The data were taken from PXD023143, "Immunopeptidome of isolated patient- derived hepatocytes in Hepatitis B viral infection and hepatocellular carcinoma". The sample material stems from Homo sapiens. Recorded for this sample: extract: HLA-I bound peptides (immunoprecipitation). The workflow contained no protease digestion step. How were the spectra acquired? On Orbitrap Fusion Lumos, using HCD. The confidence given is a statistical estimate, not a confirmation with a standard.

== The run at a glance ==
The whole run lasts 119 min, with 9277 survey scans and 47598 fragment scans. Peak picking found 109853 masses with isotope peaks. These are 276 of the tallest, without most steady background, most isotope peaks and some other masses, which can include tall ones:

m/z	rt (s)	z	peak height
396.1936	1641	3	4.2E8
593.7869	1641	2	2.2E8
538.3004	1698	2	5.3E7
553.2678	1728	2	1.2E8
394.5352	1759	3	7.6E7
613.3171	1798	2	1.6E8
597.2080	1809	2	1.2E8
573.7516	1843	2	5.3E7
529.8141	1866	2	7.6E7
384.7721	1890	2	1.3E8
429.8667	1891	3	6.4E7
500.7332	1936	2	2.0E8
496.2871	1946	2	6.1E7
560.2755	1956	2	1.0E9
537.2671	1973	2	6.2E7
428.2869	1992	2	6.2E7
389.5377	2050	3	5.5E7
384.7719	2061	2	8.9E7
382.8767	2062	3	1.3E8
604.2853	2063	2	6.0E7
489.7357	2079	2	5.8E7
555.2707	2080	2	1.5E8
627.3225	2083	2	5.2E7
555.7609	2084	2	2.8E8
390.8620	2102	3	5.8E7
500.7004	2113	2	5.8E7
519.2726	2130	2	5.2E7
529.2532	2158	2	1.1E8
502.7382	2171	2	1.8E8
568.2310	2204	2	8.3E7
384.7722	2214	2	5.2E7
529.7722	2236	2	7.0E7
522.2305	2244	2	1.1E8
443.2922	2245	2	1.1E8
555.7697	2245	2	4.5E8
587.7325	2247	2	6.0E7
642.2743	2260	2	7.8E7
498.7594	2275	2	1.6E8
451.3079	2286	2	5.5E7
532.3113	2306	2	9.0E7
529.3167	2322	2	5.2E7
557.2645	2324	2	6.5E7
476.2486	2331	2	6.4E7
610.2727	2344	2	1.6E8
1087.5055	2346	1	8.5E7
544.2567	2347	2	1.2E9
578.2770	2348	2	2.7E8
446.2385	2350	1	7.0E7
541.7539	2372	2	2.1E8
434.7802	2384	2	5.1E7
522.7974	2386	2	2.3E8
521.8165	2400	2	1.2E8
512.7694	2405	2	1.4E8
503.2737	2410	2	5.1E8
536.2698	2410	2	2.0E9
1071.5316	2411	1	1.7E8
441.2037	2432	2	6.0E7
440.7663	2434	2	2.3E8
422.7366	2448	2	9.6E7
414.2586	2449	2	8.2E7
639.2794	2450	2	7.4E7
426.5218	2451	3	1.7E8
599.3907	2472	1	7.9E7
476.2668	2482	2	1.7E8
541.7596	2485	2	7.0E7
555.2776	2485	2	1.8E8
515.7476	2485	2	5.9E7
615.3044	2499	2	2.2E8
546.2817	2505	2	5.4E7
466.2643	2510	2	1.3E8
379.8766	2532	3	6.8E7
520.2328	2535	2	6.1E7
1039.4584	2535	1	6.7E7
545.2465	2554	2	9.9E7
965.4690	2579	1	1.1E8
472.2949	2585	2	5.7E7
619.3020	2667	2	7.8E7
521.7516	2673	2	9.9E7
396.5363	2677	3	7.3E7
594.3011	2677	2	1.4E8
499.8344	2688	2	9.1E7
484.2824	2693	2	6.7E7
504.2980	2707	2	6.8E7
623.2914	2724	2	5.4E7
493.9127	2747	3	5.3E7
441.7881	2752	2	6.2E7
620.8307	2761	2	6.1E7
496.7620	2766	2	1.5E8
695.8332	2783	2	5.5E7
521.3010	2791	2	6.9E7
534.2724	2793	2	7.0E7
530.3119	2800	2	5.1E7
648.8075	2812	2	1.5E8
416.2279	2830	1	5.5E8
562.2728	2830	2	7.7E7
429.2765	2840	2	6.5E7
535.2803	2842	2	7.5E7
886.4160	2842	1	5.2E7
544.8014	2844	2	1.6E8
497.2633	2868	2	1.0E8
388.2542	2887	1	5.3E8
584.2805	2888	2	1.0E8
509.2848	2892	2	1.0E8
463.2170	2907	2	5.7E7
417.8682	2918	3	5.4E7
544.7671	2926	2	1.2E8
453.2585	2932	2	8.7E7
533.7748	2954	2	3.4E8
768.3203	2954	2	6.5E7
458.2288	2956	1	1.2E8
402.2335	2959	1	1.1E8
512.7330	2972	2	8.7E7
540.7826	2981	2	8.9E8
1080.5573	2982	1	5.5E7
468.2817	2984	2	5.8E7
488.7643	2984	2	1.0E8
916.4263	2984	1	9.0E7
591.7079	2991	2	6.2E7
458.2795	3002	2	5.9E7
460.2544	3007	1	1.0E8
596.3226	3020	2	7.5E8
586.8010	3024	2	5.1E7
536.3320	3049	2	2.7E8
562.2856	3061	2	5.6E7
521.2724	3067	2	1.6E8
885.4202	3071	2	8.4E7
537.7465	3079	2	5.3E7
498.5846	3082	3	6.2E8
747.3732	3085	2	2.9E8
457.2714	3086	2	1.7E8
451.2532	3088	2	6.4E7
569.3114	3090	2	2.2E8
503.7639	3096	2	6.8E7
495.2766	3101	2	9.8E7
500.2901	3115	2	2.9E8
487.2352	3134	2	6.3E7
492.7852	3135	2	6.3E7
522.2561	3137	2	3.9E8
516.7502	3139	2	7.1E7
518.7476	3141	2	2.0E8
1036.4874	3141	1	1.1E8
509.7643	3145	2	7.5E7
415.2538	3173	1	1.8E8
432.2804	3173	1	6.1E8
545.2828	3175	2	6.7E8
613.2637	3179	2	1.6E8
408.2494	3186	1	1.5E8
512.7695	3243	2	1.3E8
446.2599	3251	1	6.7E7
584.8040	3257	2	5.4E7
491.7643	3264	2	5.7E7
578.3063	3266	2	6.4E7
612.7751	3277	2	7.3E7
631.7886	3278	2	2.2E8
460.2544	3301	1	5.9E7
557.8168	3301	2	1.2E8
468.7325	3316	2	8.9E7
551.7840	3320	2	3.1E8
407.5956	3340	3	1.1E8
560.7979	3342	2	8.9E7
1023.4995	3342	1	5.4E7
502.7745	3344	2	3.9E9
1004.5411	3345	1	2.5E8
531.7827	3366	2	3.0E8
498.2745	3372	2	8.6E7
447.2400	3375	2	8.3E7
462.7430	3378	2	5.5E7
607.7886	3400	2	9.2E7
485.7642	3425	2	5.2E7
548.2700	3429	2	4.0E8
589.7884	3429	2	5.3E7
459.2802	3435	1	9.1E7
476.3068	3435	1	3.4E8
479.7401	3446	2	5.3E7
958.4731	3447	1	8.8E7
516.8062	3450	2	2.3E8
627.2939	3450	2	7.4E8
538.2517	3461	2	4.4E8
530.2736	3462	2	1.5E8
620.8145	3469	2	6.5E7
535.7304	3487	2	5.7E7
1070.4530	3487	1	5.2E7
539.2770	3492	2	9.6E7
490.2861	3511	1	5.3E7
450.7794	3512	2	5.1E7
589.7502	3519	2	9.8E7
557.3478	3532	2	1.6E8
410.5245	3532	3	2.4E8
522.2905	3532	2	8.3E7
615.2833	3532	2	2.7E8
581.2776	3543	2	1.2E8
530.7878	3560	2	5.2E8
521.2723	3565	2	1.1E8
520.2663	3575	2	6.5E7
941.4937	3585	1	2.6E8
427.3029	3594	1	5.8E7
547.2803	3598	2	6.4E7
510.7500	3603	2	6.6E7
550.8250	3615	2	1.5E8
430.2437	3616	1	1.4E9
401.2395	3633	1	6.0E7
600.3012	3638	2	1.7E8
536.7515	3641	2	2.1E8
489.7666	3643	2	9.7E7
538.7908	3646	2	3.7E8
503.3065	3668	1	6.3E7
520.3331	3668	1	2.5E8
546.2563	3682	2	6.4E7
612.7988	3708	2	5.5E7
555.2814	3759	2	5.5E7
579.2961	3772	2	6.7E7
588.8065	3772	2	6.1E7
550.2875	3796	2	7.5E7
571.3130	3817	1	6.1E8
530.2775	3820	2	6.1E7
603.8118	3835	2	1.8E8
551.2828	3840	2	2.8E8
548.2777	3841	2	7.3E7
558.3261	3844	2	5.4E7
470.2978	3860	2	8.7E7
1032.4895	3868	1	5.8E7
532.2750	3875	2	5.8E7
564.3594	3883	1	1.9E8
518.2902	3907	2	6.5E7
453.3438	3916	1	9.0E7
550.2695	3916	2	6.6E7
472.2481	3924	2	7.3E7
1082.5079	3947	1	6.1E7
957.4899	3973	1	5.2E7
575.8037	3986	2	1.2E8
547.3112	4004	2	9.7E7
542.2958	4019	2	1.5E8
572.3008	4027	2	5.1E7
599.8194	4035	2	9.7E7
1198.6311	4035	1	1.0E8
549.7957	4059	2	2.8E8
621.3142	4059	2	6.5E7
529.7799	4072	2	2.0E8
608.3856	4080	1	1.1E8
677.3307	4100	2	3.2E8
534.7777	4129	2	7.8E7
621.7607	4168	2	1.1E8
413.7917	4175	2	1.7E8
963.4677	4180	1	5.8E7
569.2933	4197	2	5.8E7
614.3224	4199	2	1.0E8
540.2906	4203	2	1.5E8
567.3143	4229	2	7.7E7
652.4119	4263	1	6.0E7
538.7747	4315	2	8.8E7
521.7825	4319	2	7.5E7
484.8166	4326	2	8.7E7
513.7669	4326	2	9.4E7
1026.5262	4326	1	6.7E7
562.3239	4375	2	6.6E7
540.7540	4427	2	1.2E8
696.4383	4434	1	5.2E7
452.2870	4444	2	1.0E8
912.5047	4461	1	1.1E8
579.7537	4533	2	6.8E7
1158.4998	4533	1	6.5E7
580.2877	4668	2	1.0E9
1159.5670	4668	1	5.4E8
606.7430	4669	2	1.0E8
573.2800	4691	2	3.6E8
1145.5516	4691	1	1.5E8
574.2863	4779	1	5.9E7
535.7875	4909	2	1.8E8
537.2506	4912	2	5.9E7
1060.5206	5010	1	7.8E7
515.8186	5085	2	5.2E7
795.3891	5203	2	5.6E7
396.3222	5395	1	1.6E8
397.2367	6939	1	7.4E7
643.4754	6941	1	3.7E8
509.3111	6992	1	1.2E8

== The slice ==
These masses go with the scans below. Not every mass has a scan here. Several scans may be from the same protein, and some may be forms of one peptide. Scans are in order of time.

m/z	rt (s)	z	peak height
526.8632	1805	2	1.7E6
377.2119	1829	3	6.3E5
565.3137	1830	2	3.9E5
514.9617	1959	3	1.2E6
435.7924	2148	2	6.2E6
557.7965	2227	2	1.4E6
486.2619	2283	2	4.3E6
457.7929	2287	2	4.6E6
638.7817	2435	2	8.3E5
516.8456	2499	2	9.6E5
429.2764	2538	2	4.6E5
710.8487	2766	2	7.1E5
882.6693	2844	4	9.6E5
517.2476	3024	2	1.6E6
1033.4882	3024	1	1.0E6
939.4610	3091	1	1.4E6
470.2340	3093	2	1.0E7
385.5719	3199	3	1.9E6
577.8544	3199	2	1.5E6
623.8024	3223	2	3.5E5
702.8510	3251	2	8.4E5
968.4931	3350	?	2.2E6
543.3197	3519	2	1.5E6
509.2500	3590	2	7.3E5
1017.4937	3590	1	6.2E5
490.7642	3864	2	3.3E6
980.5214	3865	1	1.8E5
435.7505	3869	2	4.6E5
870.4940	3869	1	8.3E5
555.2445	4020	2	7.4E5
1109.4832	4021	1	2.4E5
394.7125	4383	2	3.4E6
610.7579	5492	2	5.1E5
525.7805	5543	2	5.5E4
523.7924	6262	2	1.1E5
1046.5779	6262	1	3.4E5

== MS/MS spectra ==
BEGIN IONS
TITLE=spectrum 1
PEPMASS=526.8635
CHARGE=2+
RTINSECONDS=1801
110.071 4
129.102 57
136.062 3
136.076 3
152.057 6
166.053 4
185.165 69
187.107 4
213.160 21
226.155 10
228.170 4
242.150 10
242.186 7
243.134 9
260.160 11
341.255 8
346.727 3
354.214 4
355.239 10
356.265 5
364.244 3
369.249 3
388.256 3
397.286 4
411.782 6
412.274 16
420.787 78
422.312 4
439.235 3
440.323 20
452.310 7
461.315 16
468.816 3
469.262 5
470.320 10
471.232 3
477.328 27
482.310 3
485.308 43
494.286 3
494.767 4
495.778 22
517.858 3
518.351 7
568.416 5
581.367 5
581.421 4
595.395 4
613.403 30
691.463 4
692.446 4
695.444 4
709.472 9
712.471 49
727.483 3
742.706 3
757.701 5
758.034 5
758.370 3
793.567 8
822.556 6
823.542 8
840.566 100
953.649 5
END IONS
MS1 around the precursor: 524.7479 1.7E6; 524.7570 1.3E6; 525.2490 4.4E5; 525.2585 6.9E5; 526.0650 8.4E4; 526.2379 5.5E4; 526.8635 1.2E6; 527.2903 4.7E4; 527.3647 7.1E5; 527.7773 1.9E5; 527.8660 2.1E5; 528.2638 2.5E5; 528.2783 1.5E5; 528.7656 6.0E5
Assignments: y2 +QL at 260.16 | y3 +K at 388.26 | y4 +P at 485.31 | y5 +K at 613.40 | y6 +V at 712.47 | y7 +K at 840.57 | y7++ at 420.79 | y8 +I at 953.65 | y8++ at 477.33 | b2 +VI at 213.16 | b3 +K at 341.26 | b4 +V at 440.32 | b5 +K at 568.42 | b7 +PK at 793.57 | b7++ at 397.29 | b8++ +Q at 461.32 | y2-H2O at 242.15 | y2-NH3 at 243.13 | y6-NH3 at 695.44 | y7-NH3 at 823.54 | y7-NH3++ at 412.27 | y8-NH3++ at 468.82 | b4-H2O at 422.31 | b8-H2O++ at 452.31 | a2 at 185.17 | prec-H2O++ at 517.86 | prec-NH3++ at 518.35 | int. KP at 226.16 | int. KV at 228.17 | int. IK at 242.19 | int. PKQ at 354.21 | int. KVK at 356.27 | int. KPKQ at 482.31
Sequences that fit:
  VIKVKPKQL, 99%
From: Inter-alpha-trypsin inhibitor heavy chain H1 (ITIH1, P19827)

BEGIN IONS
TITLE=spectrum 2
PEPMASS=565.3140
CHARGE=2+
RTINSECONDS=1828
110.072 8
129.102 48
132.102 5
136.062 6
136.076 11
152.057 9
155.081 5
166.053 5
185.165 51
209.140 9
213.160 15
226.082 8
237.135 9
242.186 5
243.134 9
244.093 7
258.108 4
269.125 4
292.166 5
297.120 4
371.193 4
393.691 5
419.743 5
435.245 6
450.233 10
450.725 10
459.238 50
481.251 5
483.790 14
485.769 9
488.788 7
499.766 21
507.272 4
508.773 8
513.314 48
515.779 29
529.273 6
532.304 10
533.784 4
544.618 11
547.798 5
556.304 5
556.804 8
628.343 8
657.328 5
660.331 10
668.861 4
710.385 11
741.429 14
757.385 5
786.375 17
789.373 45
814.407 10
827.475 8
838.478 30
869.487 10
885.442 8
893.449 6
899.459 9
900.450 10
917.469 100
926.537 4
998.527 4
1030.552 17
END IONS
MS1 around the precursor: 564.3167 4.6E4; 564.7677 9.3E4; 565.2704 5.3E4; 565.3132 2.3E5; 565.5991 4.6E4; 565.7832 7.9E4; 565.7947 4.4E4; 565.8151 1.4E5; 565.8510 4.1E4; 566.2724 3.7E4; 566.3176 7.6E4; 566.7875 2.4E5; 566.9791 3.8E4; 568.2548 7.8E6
Assignments: y1 +L at 132.10 | y5 at 660.33 | y6 +E at 789.37 | y7 +K at 917.47 | y7++ at 459.24 | y8 +L at 1030.55 | y8++ at 515.78 | b2 +VL at 213.16 | b6 at 741.43 | b7 +Q at 869.49 | b7++ at 435.25 | b8 +E at 998.53 | b8++ at 499.77 | y2-H2O at 243.13 | y3-H2O at 371.19 | y7-H2O at 899.46 | y7-NH3 at 900.45 | y7-H2O++ at 450.23 | y7-NH3++ at 450.73 | y8-NH3++ at 507.27 | a2 at 185.17 | prec-H2O++ at 556.30 | prec-NH3++ at 556.80 | int. LK at 242.19 | int. DQ at 244.09 | int. QE at 258.11 | int. KERD at 529.27
Sequences that fit:
  VLKERDQEL, 99%
From: Centrosome-associated protein CEP250 (CEP250, Q9BV73)

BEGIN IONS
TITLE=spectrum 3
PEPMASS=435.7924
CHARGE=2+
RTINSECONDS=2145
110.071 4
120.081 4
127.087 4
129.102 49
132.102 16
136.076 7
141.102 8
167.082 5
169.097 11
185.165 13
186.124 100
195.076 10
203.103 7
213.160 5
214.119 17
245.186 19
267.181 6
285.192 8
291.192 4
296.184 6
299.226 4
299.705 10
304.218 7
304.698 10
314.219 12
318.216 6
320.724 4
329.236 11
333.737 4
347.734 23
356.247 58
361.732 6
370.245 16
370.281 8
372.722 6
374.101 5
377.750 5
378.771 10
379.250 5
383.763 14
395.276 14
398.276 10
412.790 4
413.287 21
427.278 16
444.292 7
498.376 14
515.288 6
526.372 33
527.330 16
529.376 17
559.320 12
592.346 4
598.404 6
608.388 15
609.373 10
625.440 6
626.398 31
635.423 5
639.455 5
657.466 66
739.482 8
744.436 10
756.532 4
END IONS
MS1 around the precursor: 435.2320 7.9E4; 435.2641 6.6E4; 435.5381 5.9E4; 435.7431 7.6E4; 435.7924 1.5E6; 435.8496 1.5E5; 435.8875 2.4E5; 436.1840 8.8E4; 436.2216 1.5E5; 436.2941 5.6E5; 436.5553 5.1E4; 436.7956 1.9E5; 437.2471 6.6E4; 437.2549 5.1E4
Assignments: y1 +L at 132.10 | y2 +I at 245.19 | y5 +GKV at 529.38 | y6 +K at 657.47 | y6++ at 329.24 | y7 +V at 756.53 | y7++ at 378.77 | b2 +NV at 214.12 | b5 +KGK at 527.33 | b6 +V at 626.40 | b7 +I at 739.48 | b7++ at 370.25 | y6-NH3++ at 320.72 | b6-H2O at 608.39 | b6-NH3 at 609.37 | b6-H2O++ at 304.70 | b7-NH3++ at 361.73 | a2 at 186.12 | a3 at 314.22 | a6 at 598.40 | prec-NH3++ at 427.28 | int. VI-CO at 185.17 | int. VI at 213.16 | int. VKG at 285.19 | int. GKVI at 398.28 | int. VKGK at 413.29
Sequences that fit:
  NVKGKVIL, 99%
From: Inactive N-acetyllactosaminide alpha-1,3-galactosyltransferase (GGTA1, Q4G0N0)

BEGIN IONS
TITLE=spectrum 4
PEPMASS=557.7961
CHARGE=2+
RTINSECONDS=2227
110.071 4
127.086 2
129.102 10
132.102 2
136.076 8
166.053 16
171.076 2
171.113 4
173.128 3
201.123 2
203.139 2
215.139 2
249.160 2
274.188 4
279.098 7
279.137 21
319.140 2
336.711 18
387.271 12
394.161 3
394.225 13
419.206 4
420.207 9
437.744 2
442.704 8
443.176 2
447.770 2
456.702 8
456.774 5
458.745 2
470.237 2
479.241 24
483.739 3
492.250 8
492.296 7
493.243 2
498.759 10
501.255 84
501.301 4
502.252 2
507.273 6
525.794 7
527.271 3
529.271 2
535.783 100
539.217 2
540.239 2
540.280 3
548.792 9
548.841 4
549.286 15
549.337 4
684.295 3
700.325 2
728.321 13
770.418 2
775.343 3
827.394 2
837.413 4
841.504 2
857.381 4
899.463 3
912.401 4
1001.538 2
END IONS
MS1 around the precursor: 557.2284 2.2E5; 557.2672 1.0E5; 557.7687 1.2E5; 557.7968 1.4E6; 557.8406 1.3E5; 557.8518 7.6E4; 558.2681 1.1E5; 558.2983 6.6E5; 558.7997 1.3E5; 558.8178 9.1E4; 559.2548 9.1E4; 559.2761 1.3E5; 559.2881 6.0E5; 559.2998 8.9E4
Assignments: y1 +L at 132.10 | y3 +VR at 387.27 | y5++ +RE at 336.71 | y6++ +D at 394.23 | y7++ +E at 458.75 | y8++ +P at 507.27 | b4 at 443.18 | b6 +RE at 728.32 | b7 +V at 827.39 | b8++ +R at 492.25 | y6-NH3 at 770.42 | y7-NH3 at 899.46 | y8-NH3++ at 498.76 | b8-NH3++ at 483.74 | a2 at 171.11 | a6 at 700.33 | prec-H2O++ at 548.79 | prec-NH3++ at 549.29
Sequences that fit:
  TPEDREVRL, 99%
From: Proteasome assembly chaperone 1 (PSMG1, O95456)

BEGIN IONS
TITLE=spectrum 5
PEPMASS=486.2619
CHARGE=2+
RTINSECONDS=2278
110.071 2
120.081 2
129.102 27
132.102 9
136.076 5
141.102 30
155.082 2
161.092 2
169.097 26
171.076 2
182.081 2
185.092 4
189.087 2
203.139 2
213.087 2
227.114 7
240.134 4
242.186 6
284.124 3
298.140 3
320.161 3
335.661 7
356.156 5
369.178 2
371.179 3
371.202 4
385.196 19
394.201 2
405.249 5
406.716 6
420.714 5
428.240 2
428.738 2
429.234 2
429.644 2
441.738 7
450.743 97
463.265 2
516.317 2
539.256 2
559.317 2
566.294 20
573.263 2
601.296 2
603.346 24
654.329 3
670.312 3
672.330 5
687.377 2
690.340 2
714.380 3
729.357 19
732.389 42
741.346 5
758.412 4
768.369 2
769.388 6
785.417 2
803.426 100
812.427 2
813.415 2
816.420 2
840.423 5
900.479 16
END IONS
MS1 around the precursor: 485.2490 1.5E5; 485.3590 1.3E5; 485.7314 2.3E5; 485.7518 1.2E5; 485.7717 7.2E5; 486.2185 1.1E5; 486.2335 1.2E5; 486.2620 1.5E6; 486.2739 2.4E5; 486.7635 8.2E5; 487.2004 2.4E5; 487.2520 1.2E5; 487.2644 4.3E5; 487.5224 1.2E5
Assignments: y1 +L at 132.10 | y4 +REV at 516.32 | y5 +S at 603.35 | y6 +E at 732.39 | y7 +A at 803.43 | y8 +P at 900.48 | y8++ at 450.74 | b2 +AP at 169.10 | b3 +A at 240.13 | b4 +E at 369.18 | b7 +SRE at 741.35 | b7++ at 371.18 | b8 +V at 840.42 | b8++ at 420.71 | y6-H2O at 714.38 | y7-H2O at 785.42 | y8-H2O++ at 441.74 | a2 at 141.10 | a8 at 812.43 | int. PAE at 298.14 | int. PAESRE at 670.31
Sequences that fit:
  APAESREVL, 99%
From: Protocadherin-12 (PCDH12, Q9NPG4)

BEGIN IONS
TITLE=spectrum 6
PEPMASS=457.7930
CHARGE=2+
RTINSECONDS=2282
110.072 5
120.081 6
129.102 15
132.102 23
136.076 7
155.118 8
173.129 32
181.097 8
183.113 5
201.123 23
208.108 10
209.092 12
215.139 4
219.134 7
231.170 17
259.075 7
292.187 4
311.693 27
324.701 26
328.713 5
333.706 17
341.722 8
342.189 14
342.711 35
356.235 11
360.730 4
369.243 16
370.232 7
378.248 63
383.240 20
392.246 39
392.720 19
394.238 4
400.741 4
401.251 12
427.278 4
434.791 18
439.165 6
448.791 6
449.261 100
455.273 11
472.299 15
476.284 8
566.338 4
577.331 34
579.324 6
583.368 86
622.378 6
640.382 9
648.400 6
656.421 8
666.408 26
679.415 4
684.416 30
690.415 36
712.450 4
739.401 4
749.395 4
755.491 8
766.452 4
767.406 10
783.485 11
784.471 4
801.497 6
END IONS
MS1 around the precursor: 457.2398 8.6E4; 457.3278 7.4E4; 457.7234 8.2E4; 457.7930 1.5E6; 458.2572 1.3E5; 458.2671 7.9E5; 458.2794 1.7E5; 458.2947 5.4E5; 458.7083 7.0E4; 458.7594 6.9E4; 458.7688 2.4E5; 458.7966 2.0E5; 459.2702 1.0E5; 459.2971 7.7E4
Assignments: y1 +L at 132.10 | y2 +V at 231.17 | b3 +ANR at 342.19 | b4 +L at 455.27 | b5 +K at 583.37 | b5++ at 292.19 | b6 +T at 684.42 | b6++ at 342.71 | b7 +V at 783.49 | b7++ at 392.25 | b4-H2O++ at 219.13 | b5-NH3 at 566.34 | b6-H2O at 666.41 | b6-H2O++ at 333.71 | b7-NH3 at 766.45 | b7-H2O++ at 383.24 | a4 at 427.28 | a6 at 656.42 | a7 at 755.49 | prec-H2O++ at 448.79
Sequences that fit:
  ANRLKTVL, 99%
From: Hypoxia up-regulated protein 1 (HYOU1, Q9Y4L1)

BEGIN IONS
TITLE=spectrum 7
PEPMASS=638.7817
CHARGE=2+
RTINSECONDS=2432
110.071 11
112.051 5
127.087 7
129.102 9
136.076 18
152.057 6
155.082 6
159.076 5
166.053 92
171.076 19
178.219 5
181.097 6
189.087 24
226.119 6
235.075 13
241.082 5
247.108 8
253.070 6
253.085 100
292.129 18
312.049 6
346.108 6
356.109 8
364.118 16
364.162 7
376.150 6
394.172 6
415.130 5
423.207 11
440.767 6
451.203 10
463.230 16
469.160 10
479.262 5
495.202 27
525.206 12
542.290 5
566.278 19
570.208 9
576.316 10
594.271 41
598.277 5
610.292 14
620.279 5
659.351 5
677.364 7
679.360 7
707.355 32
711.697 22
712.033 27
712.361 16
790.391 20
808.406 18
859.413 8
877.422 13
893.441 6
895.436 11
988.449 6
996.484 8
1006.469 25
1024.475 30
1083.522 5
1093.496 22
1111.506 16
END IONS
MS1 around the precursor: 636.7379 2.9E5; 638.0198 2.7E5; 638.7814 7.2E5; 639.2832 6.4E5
Assignments: y1 +M[Oxidation] at 166.05 | y2 +S at 253.09 | y4 +SE at 469.16 | y5 +T at 570.21 | b4 at 495.20 | b5 +V at 594.27 | b6 +L at 707.36 | b7 +T at 808.41 | b8 +S at 895.44 | b9 +E at 1024.48 | b10 +S at 1111.51 | y2-CH4SO at 189.09 | y2-H2O at 235.08 | y3-H2O at 364.12 | y8-H2O++ at 451.20 | b7-H2O at 790.39 | b8-H2O at 877.42 | b9-H2O at 1006.47 | b10-H2O at 1093.50 | a5 at 566.28 | a6 at 679.36 | a9 at 996.48 | int. PEH at 364.16 | int. PEHV at 463.23 | int. EHVL at 479.26 | int. PEHVL at 576.32 | int. PEHVLT at 677.36 | H immonium at 110.07
Sequences that fit:
  MPEHVLTSESM[Oxidation], 99%
From: Zinc finger Y-chromosomal protein (ZFY, P08048)

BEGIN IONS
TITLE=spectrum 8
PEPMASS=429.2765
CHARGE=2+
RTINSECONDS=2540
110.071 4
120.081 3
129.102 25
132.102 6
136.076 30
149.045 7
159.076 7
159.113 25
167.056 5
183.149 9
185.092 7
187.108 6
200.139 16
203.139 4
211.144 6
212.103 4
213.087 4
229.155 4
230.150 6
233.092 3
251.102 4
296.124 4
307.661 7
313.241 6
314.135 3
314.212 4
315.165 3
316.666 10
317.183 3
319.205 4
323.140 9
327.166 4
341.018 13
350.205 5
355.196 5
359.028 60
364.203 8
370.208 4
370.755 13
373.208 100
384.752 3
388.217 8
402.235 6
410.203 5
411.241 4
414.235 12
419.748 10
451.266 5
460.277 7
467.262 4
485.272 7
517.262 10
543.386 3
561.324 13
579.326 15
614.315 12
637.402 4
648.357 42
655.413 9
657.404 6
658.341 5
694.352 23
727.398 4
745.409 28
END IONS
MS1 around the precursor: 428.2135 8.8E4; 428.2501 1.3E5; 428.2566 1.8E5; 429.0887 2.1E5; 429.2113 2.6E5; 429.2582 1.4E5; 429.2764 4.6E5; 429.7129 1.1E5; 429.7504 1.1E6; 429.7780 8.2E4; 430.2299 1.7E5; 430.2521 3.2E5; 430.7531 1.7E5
Assignments: y2 +IA at 203.14 | y5 +VKL at 543.39 | b3 +DAK at 315.17 | b4 +V at 414.24 | b6 +KL at 655.41 | b7++ +I at 384.75 | b6-H2O at 637.40 | b6-H2O++ at 319.21 | a2 at 159.08
Sequences that fit:
  DAKVKLIA, 60%

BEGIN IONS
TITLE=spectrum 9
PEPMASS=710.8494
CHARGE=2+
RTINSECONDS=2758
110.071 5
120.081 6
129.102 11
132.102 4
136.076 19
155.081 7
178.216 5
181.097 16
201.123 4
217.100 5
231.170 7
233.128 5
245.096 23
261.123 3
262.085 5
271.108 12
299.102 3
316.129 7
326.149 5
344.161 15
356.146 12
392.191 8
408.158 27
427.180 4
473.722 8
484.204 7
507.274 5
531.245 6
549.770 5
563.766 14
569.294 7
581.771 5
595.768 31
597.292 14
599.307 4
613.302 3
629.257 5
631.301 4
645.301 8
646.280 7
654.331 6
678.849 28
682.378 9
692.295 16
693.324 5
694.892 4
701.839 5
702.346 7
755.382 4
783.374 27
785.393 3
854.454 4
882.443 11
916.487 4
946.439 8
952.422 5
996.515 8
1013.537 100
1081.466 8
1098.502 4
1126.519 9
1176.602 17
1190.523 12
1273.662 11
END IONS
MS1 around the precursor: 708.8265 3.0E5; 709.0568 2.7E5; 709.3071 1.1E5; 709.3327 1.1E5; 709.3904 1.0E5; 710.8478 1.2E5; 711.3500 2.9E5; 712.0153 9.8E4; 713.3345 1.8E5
Assignments: y1 +L at 132.10 | y2 +V at 231.17 | y8 at 916.49 | y9 +P at 1013.54 | y9++ at 507.27 | y10 +Y at 1176.60 | y11 +P at 1273.66 | b2 +M[Oxidation]P at 245.10 | b3 +Y at 408.16 | b9++ at 531.25 | b10 +E at 1190.52 | b10++ at 595.77 | b11++ +V at 645.30 | y9-NH3 at 996.52 | b2-CH4SO at 181.10 | b3-CH4SO at 344.16 | b7-CH4SO at 755.38 | a2 at 217.10 | prec-CH4SO++ at 678.85 | prec-H2O++ at 701.84 | int. PG at 155.08 | int. PY-CO at 233.13 | int. PY at 261.12 | int. PGRTNQ at 654.33 | Y immonium at 136.08 | prec-H2O++ iso1 at 702.35
Sequences that fit:
  M[Oxidation]PYPGRTNQEVL, 99%
From: Leukocyte tyrosine kinase receptor (LTK, P29376)

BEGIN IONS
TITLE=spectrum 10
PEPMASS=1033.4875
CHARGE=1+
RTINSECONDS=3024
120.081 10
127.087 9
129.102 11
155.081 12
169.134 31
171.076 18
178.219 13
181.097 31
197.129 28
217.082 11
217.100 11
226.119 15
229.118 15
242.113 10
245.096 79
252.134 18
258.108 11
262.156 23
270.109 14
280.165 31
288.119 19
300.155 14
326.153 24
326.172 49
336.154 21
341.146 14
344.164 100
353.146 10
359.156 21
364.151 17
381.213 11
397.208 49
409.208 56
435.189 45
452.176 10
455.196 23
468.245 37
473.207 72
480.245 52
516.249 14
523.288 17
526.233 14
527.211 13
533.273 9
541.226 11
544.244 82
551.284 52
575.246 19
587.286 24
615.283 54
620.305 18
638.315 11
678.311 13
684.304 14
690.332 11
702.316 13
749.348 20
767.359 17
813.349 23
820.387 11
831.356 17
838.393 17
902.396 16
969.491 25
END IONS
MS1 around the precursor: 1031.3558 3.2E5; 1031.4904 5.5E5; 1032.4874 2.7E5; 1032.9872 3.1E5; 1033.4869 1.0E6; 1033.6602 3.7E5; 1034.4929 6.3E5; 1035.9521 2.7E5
Assignments: y7 at 690.33 | b2 +M[Oxidation]P at 245.10 | b3 +V at 344.16 | b4 +E at 473.21 | b5 +A at 544.24 | b6 +A at 615.28 | b7 +S at 702.32 | b8 +E at 831.36 | b9 +A at 902.40 | b2-CH4SO at 181.10 | b3-CH4SO at 280.17 | b4-CH4SO at 409.21 | b5-CH4SO at 480.25 | b5-H2O at 526.23 | b6-CH4SO at 551.28 | b7-CH4SO at 638.32 | b7-H2O at 684.30 | b8-CH4SO at 767.36 | b8-H2O at 813.35 | b9-CH4SO at 838.39 | a2 at 217.10 | a5 at 516.25 | a6 at 587.29 | prec-CH4SO at 969.49 | int. ASE-H2O at 270.11 | int. ASE at 288.12 | int. VEA at 300.16 | int. PVE at 326.17 | int. EAAS at 359.16 | int. PVEA at 397.21 | int. PVEAA at 468.25
Sequences that fit:
  M[Oxidation]PVEAASEAL, 99%
From: Protocadherin-12 (PCDH12, Q9NPG4)

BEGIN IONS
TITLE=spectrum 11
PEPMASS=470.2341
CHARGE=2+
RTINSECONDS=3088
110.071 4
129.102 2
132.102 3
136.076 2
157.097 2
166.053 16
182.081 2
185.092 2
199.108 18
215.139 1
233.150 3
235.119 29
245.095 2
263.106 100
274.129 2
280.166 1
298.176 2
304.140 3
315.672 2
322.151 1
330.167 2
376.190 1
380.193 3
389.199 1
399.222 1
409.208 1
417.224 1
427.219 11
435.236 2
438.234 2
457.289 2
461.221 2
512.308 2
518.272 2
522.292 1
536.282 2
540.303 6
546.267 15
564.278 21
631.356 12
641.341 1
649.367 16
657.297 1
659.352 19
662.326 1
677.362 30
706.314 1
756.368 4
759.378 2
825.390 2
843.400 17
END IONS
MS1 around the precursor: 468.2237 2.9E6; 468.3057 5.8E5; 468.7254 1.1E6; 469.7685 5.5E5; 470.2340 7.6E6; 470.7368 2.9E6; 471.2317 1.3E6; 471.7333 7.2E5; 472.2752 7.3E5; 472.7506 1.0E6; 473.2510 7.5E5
Assignments: y1 +M[Oxidation] at 166.05 | y2 +P at 263.11 | y3 +I at 376.19 | b2 +HP at 235.12 | b3 +S at 322.15 | b4 +L at 435.24 | b5 +E at 564.28 | b6 +I at 677.36 | y2-CH4SO at 199.11 | y2-H2O at 245.10 | b3-H2O at 304.14 | b4-H2O at 417.22 | b5-H2O at 546.27 | b6-H2O at 659.35 | a5 at 536.28 | a6 at 649.37 | prec-CH4SO++ at 438.23 | int. PS-CO at 157.10 | int. PS at 185.09 | int. PSL-H2O at 280.17 | int. PSL at 298.18 | int. SLE at 330.17 | int. PSLE at 427.22 | int. PSLEI at 540.30 | H immonium at 110.07
Sequences that fit:
  HPSLEIPM[Oxidation], 99%
From: Phosphoribosyl pyrophosphate synthase-associated protein 2 (PRPSAP2, O60256)

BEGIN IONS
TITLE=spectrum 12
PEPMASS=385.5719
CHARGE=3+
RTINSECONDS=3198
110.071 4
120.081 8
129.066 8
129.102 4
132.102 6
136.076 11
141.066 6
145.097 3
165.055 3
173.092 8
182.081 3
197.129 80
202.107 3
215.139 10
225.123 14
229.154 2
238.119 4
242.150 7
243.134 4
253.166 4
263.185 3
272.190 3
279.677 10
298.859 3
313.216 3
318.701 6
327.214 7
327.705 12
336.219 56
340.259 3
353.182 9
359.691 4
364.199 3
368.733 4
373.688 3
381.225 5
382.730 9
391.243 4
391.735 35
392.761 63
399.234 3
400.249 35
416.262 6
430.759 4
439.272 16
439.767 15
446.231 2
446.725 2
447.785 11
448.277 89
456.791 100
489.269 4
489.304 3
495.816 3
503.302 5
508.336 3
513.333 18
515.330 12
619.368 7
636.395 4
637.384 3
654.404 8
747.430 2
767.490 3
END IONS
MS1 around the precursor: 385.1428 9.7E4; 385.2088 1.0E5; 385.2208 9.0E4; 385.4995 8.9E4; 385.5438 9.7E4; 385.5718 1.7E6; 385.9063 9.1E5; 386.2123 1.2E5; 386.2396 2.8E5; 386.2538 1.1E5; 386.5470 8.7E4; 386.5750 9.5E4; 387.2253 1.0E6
Assignments: y1 +L at 132.10 | y3 +RQ at 416.26 | y4 +V at 515.33 | y5++ +R at 336.22 | y6++ +L at 392.76 | y7++ +Q at 456.79 | y8++ +L at 513.33 | b2 +EL at 243.13 | b7++ at 448.28 | y2-H2O at 242.15 | y3-NH3 at 399.23 | y5-NH3 at 654.40 | y5-NH3++ at 327.71 | y6-NH3 at 767.49 | b2-H2O at 225.12 | b3-H2O at 353.18 | b7-H2O++ at 439.27 | b7-NH3++ at 439.77 | b8-H2O++ at 503.30 | a2 at 215.14
Sequences that fit:
  ELQLRVRQL, 99%
From: Transmembrane emp24 domain-containing protein 9 (TMED9, Q9BVK6)

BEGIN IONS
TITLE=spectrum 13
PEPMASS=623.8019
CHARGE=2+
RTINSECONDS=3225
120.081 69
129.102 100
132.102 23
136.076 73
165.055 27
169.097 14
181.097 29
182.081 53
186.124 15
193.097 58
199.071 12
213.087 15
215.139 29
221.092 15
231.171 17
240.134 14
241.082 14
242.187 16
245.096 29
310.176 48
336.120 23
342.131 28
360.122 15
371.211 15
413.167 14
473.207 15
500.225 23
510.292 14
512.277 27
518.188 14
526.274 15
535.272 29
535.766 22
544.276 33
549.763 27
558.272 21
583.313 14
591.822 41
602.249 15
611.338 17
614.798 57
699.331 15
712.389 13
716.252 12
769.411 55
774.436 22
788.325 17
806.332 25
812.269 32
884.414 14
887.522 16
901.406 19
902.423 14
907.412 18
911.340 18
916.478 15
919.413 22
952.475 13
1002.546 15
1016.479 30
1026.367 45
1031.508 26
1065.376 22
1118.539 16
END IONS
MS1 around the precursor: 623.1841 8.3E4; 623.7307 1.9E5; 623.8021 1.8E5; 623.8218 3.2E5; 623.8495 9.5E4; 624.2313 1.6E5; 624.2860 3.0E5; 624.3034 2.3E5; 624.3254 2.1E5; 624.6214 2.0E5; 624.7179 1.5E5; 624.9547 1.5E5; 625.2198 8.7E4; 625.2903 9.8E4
Assignments: y1 +Y at 182.08 | y2 +K at 310.18 | y4 +SL at 510.29 | y5 +T at 611.34 | y6 +T at 712.39 | y7 +G at 769.41 | y8 +F at 916.48 | y9 +D at 1031.51 | y10 +S at 1118.54 | b2-NH3 at 199.07 | b5-NH3 at 518.19 | b8-H2O at 806.33 | b9-H2O at 919.41 | prec-H2O++ at 614.80 | F immonium at 120.08 | Y immonium at 136.08
Sequences that fit:
  QSDFGTTSLKY, 99%
From: Toll-like receptor 4 (TLR4, O00206)
Probable second peptide in the scan: M[Oxidation]PDIEKTANVL (2+, m/z 623.82): y1 at 132.10 | y2 at 231.17 | b2 at 245.10 | b3 at 360.12 | b4 at 473.21 | b5 at 602.25 | y7 at 774.44 | y8 at 887.52 | y9 at 1002.55 | b9 at 1016.48

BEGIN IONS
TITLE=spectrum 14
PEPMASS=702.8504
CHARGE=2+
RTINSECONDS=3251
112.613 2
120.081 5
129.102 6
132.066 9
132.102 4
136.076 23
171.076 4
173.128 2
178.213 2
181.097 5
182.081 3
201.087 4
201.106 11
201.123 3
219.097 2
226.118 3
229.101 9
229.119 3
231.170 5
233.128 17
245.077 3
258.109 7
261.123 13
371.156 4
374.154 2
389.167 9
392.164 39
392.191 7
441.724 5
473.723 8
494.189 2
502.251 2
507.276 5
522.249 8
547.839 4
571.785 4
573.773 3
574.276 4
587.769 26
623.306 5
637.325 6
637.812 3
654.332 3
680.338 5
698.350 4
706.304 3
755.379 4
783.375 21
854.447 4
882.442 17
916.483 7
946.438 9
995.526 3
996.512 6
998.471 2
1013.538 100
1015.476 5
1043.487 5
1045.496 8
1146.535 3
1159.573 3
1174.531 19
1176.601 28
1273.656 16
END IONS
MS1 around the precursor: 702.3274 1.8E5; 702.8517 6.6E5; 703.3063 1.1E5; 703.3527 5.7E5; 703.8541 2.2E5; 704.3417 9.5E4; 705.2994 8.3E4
Against scan 9, this peptide measures about 16.00 Da lighter. Shared peaks include scan 9's y1, y2, y8, y9, y9++, y10 and y11. Shifted by that mass, divided by the ion's charge: scan 9's b2 to 229.10, b3 to 392.16, b10 to 1174.53, b10++ to 587.77.
Assignments: y1 +L at 132.10 | y2 +V at 231.17 | y8 at 916.48 | y9 +P at 1013.54 | y9++ at 507.28 | y10 +Y at 1176.60 | y11 +P at 1273.66 | y11++ at 637.33 | b2 +MP at 229.10 | b3 +Y at 392.16 | b9 at 1045.50 | b10 +E at 1174.53 | b10++ at 587.77 | y9-H2O at 995.53 | y9-NH3 at 996.51 | y10-NH3 at 1159.57 | b3-H2O at 374.15 | a2 at 201.11 | a10 at 1146.54 | int. EV-CO at 201.12 | int. EV at 229.12 | int. PY-CO at 233.13 | int. QE at 258.11 | int. PY at 261.12 | int. PGRTNQ at 654.33 | Y immonium at 136.08
Sequences that fit:
  MPYPGRTNQEVL, 99%
From: Leukocyte tyrosine kinase receptor (LTK, P29376)

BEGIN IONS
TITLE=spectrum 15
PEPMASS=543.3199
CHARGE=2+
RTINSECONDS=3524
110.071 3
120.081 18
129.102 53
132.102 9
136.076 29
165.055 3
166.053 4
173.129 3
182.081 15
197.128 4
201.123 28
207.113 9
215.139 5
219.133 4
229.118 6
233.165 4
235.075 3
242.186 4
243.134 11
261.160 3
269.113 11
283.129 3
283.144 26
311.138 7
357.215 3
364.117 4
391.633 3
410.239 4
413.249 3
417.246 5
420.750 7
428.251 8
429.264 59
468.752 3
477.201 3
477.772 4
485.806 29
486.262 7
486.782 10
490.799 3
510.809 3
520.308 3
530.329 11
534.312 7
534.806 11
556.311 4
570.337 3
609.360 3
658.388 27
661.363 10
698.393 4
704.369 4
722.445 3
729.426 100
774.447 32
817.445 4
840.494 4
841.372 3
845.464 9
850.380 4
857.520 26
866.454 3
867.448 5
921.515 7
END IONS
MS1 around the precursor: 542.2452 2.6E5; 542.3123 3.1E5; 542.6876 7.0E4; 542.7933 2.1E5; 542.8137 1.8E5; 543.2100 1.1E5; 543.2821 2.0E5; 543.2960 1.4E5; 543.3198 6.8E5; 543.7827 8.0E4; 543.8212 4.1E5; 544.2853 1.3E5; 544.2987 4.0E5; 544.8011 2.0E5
Assignments: y1 +L at 132.10 | y3 +RE at 417.25 | y4 +L at 530.33 | y5 +Q at 658.39 | y6 +A at 729.43 | y7 +K at 857.52 | y7++ at 429.26 | y8++ +L at 485.81 | b2 +DL at 229.12 | b3 +K at 357.22 | b4 +A at 428.25 | b5 +Q at 556.31 | b7++ +LR at 413.25 | b8++ +E at 477.77 | y2-H2O at 243.13 | y7-NH3 at 840.49 | y7-NH3++ at 420.75 | b4-H2O at 410.24 | a2 at 201.12 | prec-H2O++ at 534.31 | prec-NH3++ at 534.81 | int. LK at 242.19
Sequences that fit:
  DLKAQLREL, 99%
From: Small ribosomal subunit protein eS7 (RPS7, P62081)
Probable second peptide in the scan: M[Oxidation]SELKVLSY (2+, m/z 543.28): y1 at 182.08 | b2 at 235.08 | y2 at 269.11 | b3 at 364.12 | b4 at 477.20 | y5 at 609.36 | b6 at 704.37 | y6 at 722.45 | b7 at 817.45

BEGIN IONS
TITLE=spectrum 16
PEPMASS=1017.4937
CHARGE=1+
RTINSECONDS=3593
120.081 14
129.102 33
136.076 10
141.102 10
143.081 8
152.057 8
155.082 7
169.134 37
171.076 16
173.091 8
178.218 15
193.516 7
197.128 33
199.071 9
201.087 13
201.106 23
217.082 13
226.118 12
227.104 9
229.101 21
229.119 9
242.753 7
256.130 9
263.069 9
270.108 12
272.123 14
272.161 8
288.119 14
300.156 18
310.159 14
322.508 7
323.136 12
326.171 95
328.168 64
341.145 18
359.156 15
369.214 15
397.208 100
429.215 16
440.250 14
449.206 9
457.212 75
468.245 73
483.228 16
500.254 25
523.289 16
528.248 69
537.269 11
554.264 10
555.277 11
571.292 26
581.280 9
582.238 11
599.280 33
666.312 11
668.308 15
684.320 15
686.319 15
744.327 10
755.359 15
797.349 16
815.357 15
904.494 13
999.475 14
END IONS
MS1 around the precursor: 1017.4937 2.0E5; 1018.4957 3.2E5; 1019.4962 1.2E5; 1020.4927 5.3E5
Compared with scan 10, the neutral mass is about 15.99 Da lighter. Shifted by that mass: that scan's b2 to 229.10, b3 to 328.17, b4 to 457.21, b5 to 528.25, b6 to 599.28.
Assignments: b2 +MP at 229.10 | b3 +V at 328.17 | b4 +E at 457.21 | b5 +A at 528.25 | b6 +A at 599.28 | b7 +S at 686.32 | b8 +E at 815.36 | b6-H2O at 581.28 | b7-H2O at 668.31 | b8-H2O at 797.35 | a2 at 201.11 | a4 at 429.22 | a5 at 500.25 | a6 at 571.29 | prec-H2O at 999.48 | int. ASE-H2O at 270.11 | int. EAA at 272.12 | int. ASE at 288.12 | int. VEA at 300.16 | int. PVE at 326.17 | int. EAAS at 359.16 | int. PVEA at 397.21 | int. PVEAA at 468.25 | int. PVEAAS at 555.28
Sequences that fit:
  MPVEAASEAL, 99%
From: Protocadherin-12 (PCDH12, Q9NPG4)

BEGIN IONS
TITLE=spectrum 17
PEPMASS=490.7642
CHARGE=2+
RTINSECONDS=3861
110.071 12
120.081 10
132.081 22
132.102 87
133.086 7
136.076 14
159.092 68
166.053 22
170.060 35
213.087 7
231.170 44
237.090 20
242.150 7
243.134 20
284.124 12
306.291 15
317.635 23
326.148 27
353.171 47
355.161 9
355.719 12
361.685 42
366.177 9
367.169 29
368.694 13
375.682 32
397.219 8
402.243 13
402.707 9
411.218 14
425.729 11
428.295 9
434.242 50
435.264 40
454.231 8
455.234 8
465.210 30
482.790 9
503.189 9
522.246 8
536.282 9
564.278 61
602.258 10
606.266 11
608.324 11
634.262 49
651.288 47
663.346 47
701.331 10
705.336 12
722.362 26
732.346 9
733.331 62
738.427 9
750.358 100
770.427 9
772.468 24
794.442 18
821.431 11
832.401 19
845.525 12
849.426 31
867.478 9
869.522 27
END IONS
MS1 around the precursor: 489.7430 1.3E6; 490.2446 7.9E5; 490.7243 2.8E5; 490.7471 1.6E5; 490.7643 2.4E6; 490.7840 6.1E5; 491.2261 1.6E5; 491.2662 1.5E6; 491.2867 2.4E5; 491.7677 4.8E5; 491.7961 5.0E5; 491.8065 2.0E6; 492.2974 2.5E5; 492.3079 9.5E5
Assignments: y1 +L at 132.10 | y2 +V at 231.17 | y7 at 794.44 | b4 at 522.25 | b5 +E at 651.29 | b5++ at 326.15 | b6 +V at 750.36 | b6++ at 375.68 | b7 +V at 849.43 | b6-H2O at 732.35 | a6 at 722.36 | a7 at 821.43 | int. HEV at 366.18 | int. PTHE at 465.21 | int. PTHEV at 564.28 | int. PTHEVV at 663.35 | H immonium at 110.07 | W immonium at 159.09
Sequences that fit:
  WPTHEVVL, 99%
From: Bromodomain adjacent to zinc finger domain protein 2A (BAZ2A, Q9UIF9)

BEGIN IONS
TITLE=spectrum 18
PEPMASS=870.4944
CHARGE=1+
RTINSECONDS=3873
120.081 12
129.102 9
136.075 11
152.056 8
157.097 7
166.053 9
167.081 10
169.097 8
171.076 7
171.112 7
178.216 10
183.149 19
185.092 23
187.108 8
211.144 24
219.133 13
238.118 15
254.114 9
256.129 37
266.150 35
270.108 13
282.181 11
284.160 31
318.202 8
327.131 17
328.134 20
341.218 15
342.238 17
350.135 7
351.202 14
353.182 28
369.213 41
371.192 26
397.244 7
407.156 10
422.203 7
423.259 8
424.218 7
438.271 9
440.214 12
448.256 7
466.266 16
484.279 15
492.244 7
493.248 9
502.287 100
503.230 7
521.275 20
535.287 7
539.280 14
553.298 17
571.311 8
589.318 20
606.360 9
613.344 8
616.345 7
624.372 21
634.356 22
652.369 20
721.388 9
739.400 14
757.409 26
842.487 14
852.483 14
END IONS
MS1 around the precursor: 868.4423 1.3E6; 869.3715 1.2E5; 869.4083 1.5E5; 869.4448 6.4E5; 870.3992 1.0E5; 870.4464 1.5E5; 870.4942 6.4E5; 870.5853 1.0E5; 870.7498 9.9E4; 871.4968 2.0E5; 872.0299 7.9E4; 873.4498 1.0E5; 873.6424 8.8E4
Assignments: y2 +SL at 219.13 | y3 +V at 318.20 | y5 +PS at 502.29 | y6 +S at 589.32 | y8 +PA at 757.41 | b2 +LP at 211.14 | b3 +A at 282.18 | b4 +S at 369.21 | b5 +P at 466.27 | b6 +S at 553.30 | b7 +V at 652.37 | b8 +S at 739.40 | y5-H2O at 484.28 | y6-H2O at 571.31 | b4-H2O at 351.20 | b5-H2O at 448.26 | b6-H2O at 535.29 | b7-H2O at 634.36 | b8-H2O at 721.39 | a2 at 183.15 | a4 at 341.22 | a5 at 438.27 | a7 at 624.37 | prec-H2O at 852.48 | int. SP-CO at 157.10 | int. SP-H2O at 167.08 | int. PA at 169.10 | int. SP at 185.09 | int. SV at 187.11 | int. PAS-H2O at 238.12 | int. PAS at 256.13 | int. PSV-H2O at 266.15 | int. PSV at 284.16 | int. PASP at 353.18 | int. SPSV at 371.19 | int. PASPS at 440.21 | int. PASPSV at 539.28
Sequences that fit:
  LPASPSVSL, 99%
From: Ectoderm-neural cortex protein 1 (ENC1, O14682)

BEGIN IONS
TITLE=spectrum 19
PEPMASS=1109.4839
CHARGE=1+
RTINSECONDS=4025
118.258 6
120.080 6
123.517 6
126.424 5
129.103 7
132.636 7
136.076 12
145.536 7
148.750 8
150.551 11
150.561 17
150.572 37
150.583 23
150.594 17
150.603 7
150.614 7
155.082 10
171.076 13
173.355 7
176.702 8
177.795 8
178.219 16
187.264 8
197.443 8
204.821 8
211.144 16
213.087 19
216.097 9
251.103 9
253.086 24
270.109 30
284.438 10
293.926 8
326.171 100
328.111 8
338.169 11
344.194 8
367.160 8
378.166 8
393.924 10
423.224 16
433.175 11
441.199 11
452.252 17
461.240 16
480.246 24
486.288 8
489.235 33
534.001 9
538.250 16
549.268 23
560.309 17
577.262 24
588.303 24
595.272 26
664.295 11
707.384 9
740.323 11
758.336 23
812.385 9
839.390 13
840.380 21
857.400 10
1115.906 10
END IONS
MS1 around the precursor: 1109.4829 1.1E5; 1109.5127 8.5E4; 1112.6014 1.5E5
Assignments: y2 +SM[Oxidation] at 253.09 | y7 at 840.38 | b2 +GP at 155.08 | b3 +D at 270.11 | b4 +P at 367.16 | b5 +L at 480.25 | b6 +D at 595.27 | b7 +Y at 758.34 | b8 +V at 857.40 | b6-H2O at 577.26 | b7-H2O at 740.32 | b8-H2O at 839.39 | a5 at 452.25 | int. DPL at 326.17 | int. DYV at 378.17 | int. PDPL at 423.22 | int. DPLD at 441.20 | int. PLDY at 489.24 | int. PDPLD at 538.25 | int. PLDYV at 588.30 | Y immonium at 136.08
Sequences that fit:
  GPDPLDYVSM[Oxidation], 99%
From: Suppressor of fused homolog (SUFU, Q9UMX1)

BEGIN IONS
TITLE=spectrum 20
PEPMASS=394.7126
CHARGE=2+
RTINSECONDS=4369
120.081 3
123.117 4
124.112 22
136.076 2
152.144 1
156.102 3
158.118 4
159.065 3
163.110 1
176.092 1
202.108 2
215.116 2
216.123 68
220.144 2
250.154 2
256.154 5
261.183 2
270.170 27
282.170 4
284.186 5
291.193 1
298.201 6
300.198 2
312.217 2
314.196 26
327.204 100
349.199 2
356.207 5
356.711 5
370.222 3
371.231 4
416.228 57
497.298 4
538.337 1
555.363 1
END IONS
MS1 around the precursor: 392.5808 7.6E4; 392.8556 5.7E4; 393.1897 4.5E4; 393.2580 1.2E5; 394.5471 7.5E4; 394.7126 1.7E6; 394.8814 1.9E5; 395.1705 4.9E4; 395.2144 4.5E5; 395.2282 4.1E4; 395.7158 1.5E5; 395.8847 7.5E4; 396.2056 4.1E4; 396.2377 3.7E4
Assignments: -
Sequences that fit: no peptide assigned

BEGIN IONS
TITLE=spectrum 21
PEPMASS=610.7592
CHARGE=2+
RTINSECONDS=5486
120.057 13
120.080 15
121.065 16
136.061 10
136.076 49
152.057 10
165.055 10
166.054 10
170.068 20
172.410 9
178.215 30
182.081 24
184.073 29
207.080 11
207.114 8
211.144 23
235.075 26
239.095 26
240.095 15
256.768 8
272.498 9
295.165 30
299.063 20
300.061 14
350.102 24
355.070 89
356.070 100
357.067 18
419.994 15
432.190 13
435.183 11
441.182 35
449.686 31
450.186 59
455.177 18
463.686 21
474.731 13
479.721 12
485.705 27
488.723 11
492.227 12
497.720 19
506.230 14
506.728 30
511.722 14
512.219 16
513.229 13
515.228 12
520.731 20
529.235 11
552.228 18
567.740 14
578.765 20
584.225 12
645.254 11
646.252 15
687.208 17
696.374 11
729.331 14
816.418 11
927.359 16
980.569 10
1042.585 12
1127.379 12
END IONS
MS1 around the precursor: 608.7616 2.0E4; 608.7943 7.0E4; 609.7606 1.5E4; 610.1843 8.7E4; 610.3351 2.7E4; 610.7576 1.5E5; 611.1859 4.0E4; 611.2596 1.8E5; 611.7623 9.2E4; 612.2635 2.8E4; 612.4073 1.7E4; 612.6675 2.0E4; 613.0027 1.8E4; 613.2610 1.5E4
Assignments: -
Sequences that fit: unidentified

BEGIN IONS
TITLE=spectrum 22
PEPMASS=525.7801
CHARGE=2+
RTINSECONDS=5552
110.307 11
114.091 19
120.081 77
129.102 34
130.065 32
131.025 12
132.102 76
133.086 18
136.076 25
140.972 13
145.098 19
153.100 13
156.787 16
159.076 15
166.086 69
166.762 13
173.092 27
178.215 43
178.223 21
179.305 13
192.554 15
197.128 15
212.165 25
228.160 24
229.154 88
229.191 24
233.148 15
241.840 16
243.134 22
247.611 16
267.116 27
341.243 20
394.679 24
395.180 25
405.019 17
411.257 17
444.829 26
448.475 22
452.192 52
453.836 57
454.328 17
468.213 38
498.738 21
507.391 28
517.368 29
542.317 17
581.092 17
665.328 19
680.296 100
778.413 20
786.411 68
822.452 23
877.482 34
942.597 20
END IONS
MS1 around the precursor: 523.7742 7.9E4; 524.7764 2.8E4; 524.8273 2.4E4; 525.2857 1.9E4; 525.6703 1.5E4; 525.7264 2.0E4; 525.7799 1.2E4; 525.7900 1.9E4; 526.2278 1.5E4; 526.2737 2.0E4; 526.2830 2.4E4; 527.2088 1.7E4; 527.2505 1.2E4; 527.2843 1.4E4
Assignments: -
Sequences that fit: none found

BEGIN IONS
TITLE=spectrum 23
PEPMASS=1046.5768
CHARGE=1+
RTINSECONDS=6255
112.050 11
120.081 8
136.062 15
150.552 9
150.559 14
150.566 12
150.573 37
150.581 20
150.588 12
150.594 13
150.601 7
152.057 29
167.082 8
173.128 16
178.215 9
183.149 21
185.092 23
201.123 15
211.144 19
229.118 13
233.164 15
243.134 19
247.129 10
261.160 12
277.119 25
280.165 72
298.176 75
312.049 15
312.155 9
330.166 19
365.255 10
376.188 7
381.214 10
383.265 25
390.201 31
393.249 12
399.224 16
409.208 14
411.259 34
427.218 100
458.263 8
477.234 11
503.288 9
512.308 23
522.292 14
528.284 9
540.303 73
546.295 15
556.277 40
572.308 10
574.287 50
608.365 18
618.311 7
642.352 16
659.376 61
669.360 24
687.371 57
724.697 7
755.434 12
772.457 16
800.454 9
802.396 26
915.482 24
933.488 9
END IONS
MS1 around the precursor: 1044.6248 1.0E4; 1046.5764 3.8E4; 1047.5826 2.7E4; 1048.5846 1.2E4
Assignments: y2 +DL at 247.13 | y8 at 933.49 | b2 +LP at 211.14 | b3 +S at 298.18 | b4 +L at 411.26 | b5 +E at 540.30 | b6 +F at 687.37 | b7 +L at 800.45 | b8 +D at 915.48 | y2-H2O at 229.12 | y5-H2O at 618.31 | b4-H2O at 393.25 | b5-H2O at 522.29 | b6-H2O at 669.36 | a2 at 183.15 | a4 at 383.27 | a5 at 512.31 | a6 at 659.38 | a7 at 772.46 | int. SLE-H2O at 312.16 | int. SLE at 330.17 | int. FLD at 376.19 | int. LEF at 390.20 | int. PSLE at 427.22 | int. SLEF at 477.23 | int. LEFL at 503.29 | int. PSLEF at 574.29 | F immonium at 120.08
Sequences that fit:
  LPSLEFLDL, 99%
From: Toll-like receptor 4 (TLR4, O00206)

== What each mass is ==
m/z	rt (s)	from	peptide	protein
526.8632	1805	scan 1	VIKVKPKQL	ITIH1
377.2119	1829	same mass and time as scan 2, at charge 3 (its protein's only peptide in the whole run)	VLKERDQEL	CEP250 (rests on one peptide)
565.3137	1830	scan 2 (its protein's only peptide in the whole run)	VLKERDQEL	CEP250 (rests on one peptide)
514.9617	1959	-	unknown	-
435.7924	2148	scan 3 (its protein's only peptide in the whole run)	NVKGKVIL	GGTA1 (rests on one peptide)
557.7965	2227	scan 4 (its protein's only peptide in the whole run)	TPEDREVRL	PSMG1 (rests on one peptide)
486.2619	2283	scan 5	APAESREVL	PCDH12
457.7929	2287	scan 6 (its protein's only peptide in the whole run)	ANRLKTVL	HYOU1 (rests on one peptide)
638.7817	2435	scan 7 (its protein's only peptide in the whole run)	MPEHVLTSESM[Oxidation]	ZFY (rests on one peptide)
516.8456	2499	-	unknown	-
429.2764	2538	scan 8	DAKVKLIA (uncertain)	-
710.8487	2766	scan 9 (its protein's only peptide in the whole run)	M[Oxidation]PYPGRTNQEVL	LTK (rests on one peptide)
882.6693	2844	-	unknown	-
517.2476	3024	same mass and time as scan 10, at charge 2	M[Oxidation]PVEAASEAL	PCDH12
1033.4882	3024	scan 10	M[Oxidation]PVEAASEAL	PCDH12
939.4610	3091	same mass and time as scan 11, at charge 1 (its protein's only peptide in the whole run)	HPSLEIPM[Oxidation]	PRPSAP2 (rests on one peptide)
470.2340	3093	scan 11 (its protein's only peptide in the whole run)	HPSLEIPM[Oxidation]	PRPSAP2 (rests on one peptide)
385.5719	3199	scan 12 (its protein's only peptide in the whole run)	ELQLRVRQL	TMED9 (rests on one peptide)
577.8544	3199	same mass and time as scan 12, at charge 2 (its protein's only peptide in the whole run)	ELQLRVRQL	TMED9 (rests on one peptide)
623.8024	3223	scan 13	QSDFGTTSLKY	TLR4
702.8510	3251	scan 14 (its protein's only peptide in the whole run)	MPYPGRTNQEVL	LTK (rests on one peptide)
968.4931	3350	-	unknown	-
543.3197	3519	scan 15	DLKAQLREL	RPS7
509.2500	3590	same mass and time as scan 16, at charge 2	MPVEAASEAL	PCDH12
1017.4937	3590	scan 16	MPVEAASEAL	PCDH12
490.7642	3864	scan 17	WPTHEVVL	BAZ2A
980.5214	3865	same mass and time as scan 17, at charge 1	WPTHEVVL	BAZ2A
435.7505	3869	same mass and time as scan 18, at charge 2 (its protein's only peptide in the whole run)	LPASPSVSL	ENC1 (rests on one peptide)
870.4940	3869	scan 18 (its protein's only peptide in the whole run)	LPASPSVSL	ENC1 (rests on one peptide)
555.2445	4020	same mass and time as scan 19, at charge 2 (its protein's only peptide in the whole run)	GPDPLDYVSM[Oxidation]	SUFU (rests on one peptide)
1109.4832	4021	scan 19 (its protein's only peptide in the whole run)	GPDPLDYVSM[Oxidation]	SUFU (rests on one peptide)
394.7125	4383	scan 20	unknown	-
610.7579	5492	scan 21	unknown	-
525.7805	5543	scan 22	unknown	-
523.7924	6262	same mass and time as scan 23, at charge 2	LPSLEFLDL	TLR4
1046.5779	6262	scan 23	LPSLEFLDL	TLR4

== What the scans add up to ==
- Scans 5, 10 and 16: 2 peptides of Protocadherin-12 (PCDH12, Q9NPG4). These scans cover residues 834-842 and 1127-1136 of its 1184 residues.
- Scans 13 and 23: 2 peptides of Toll-like receptor 4 (TLR4, O00206). These scans cover residues 372-380 and 393-403 of its 839 residues.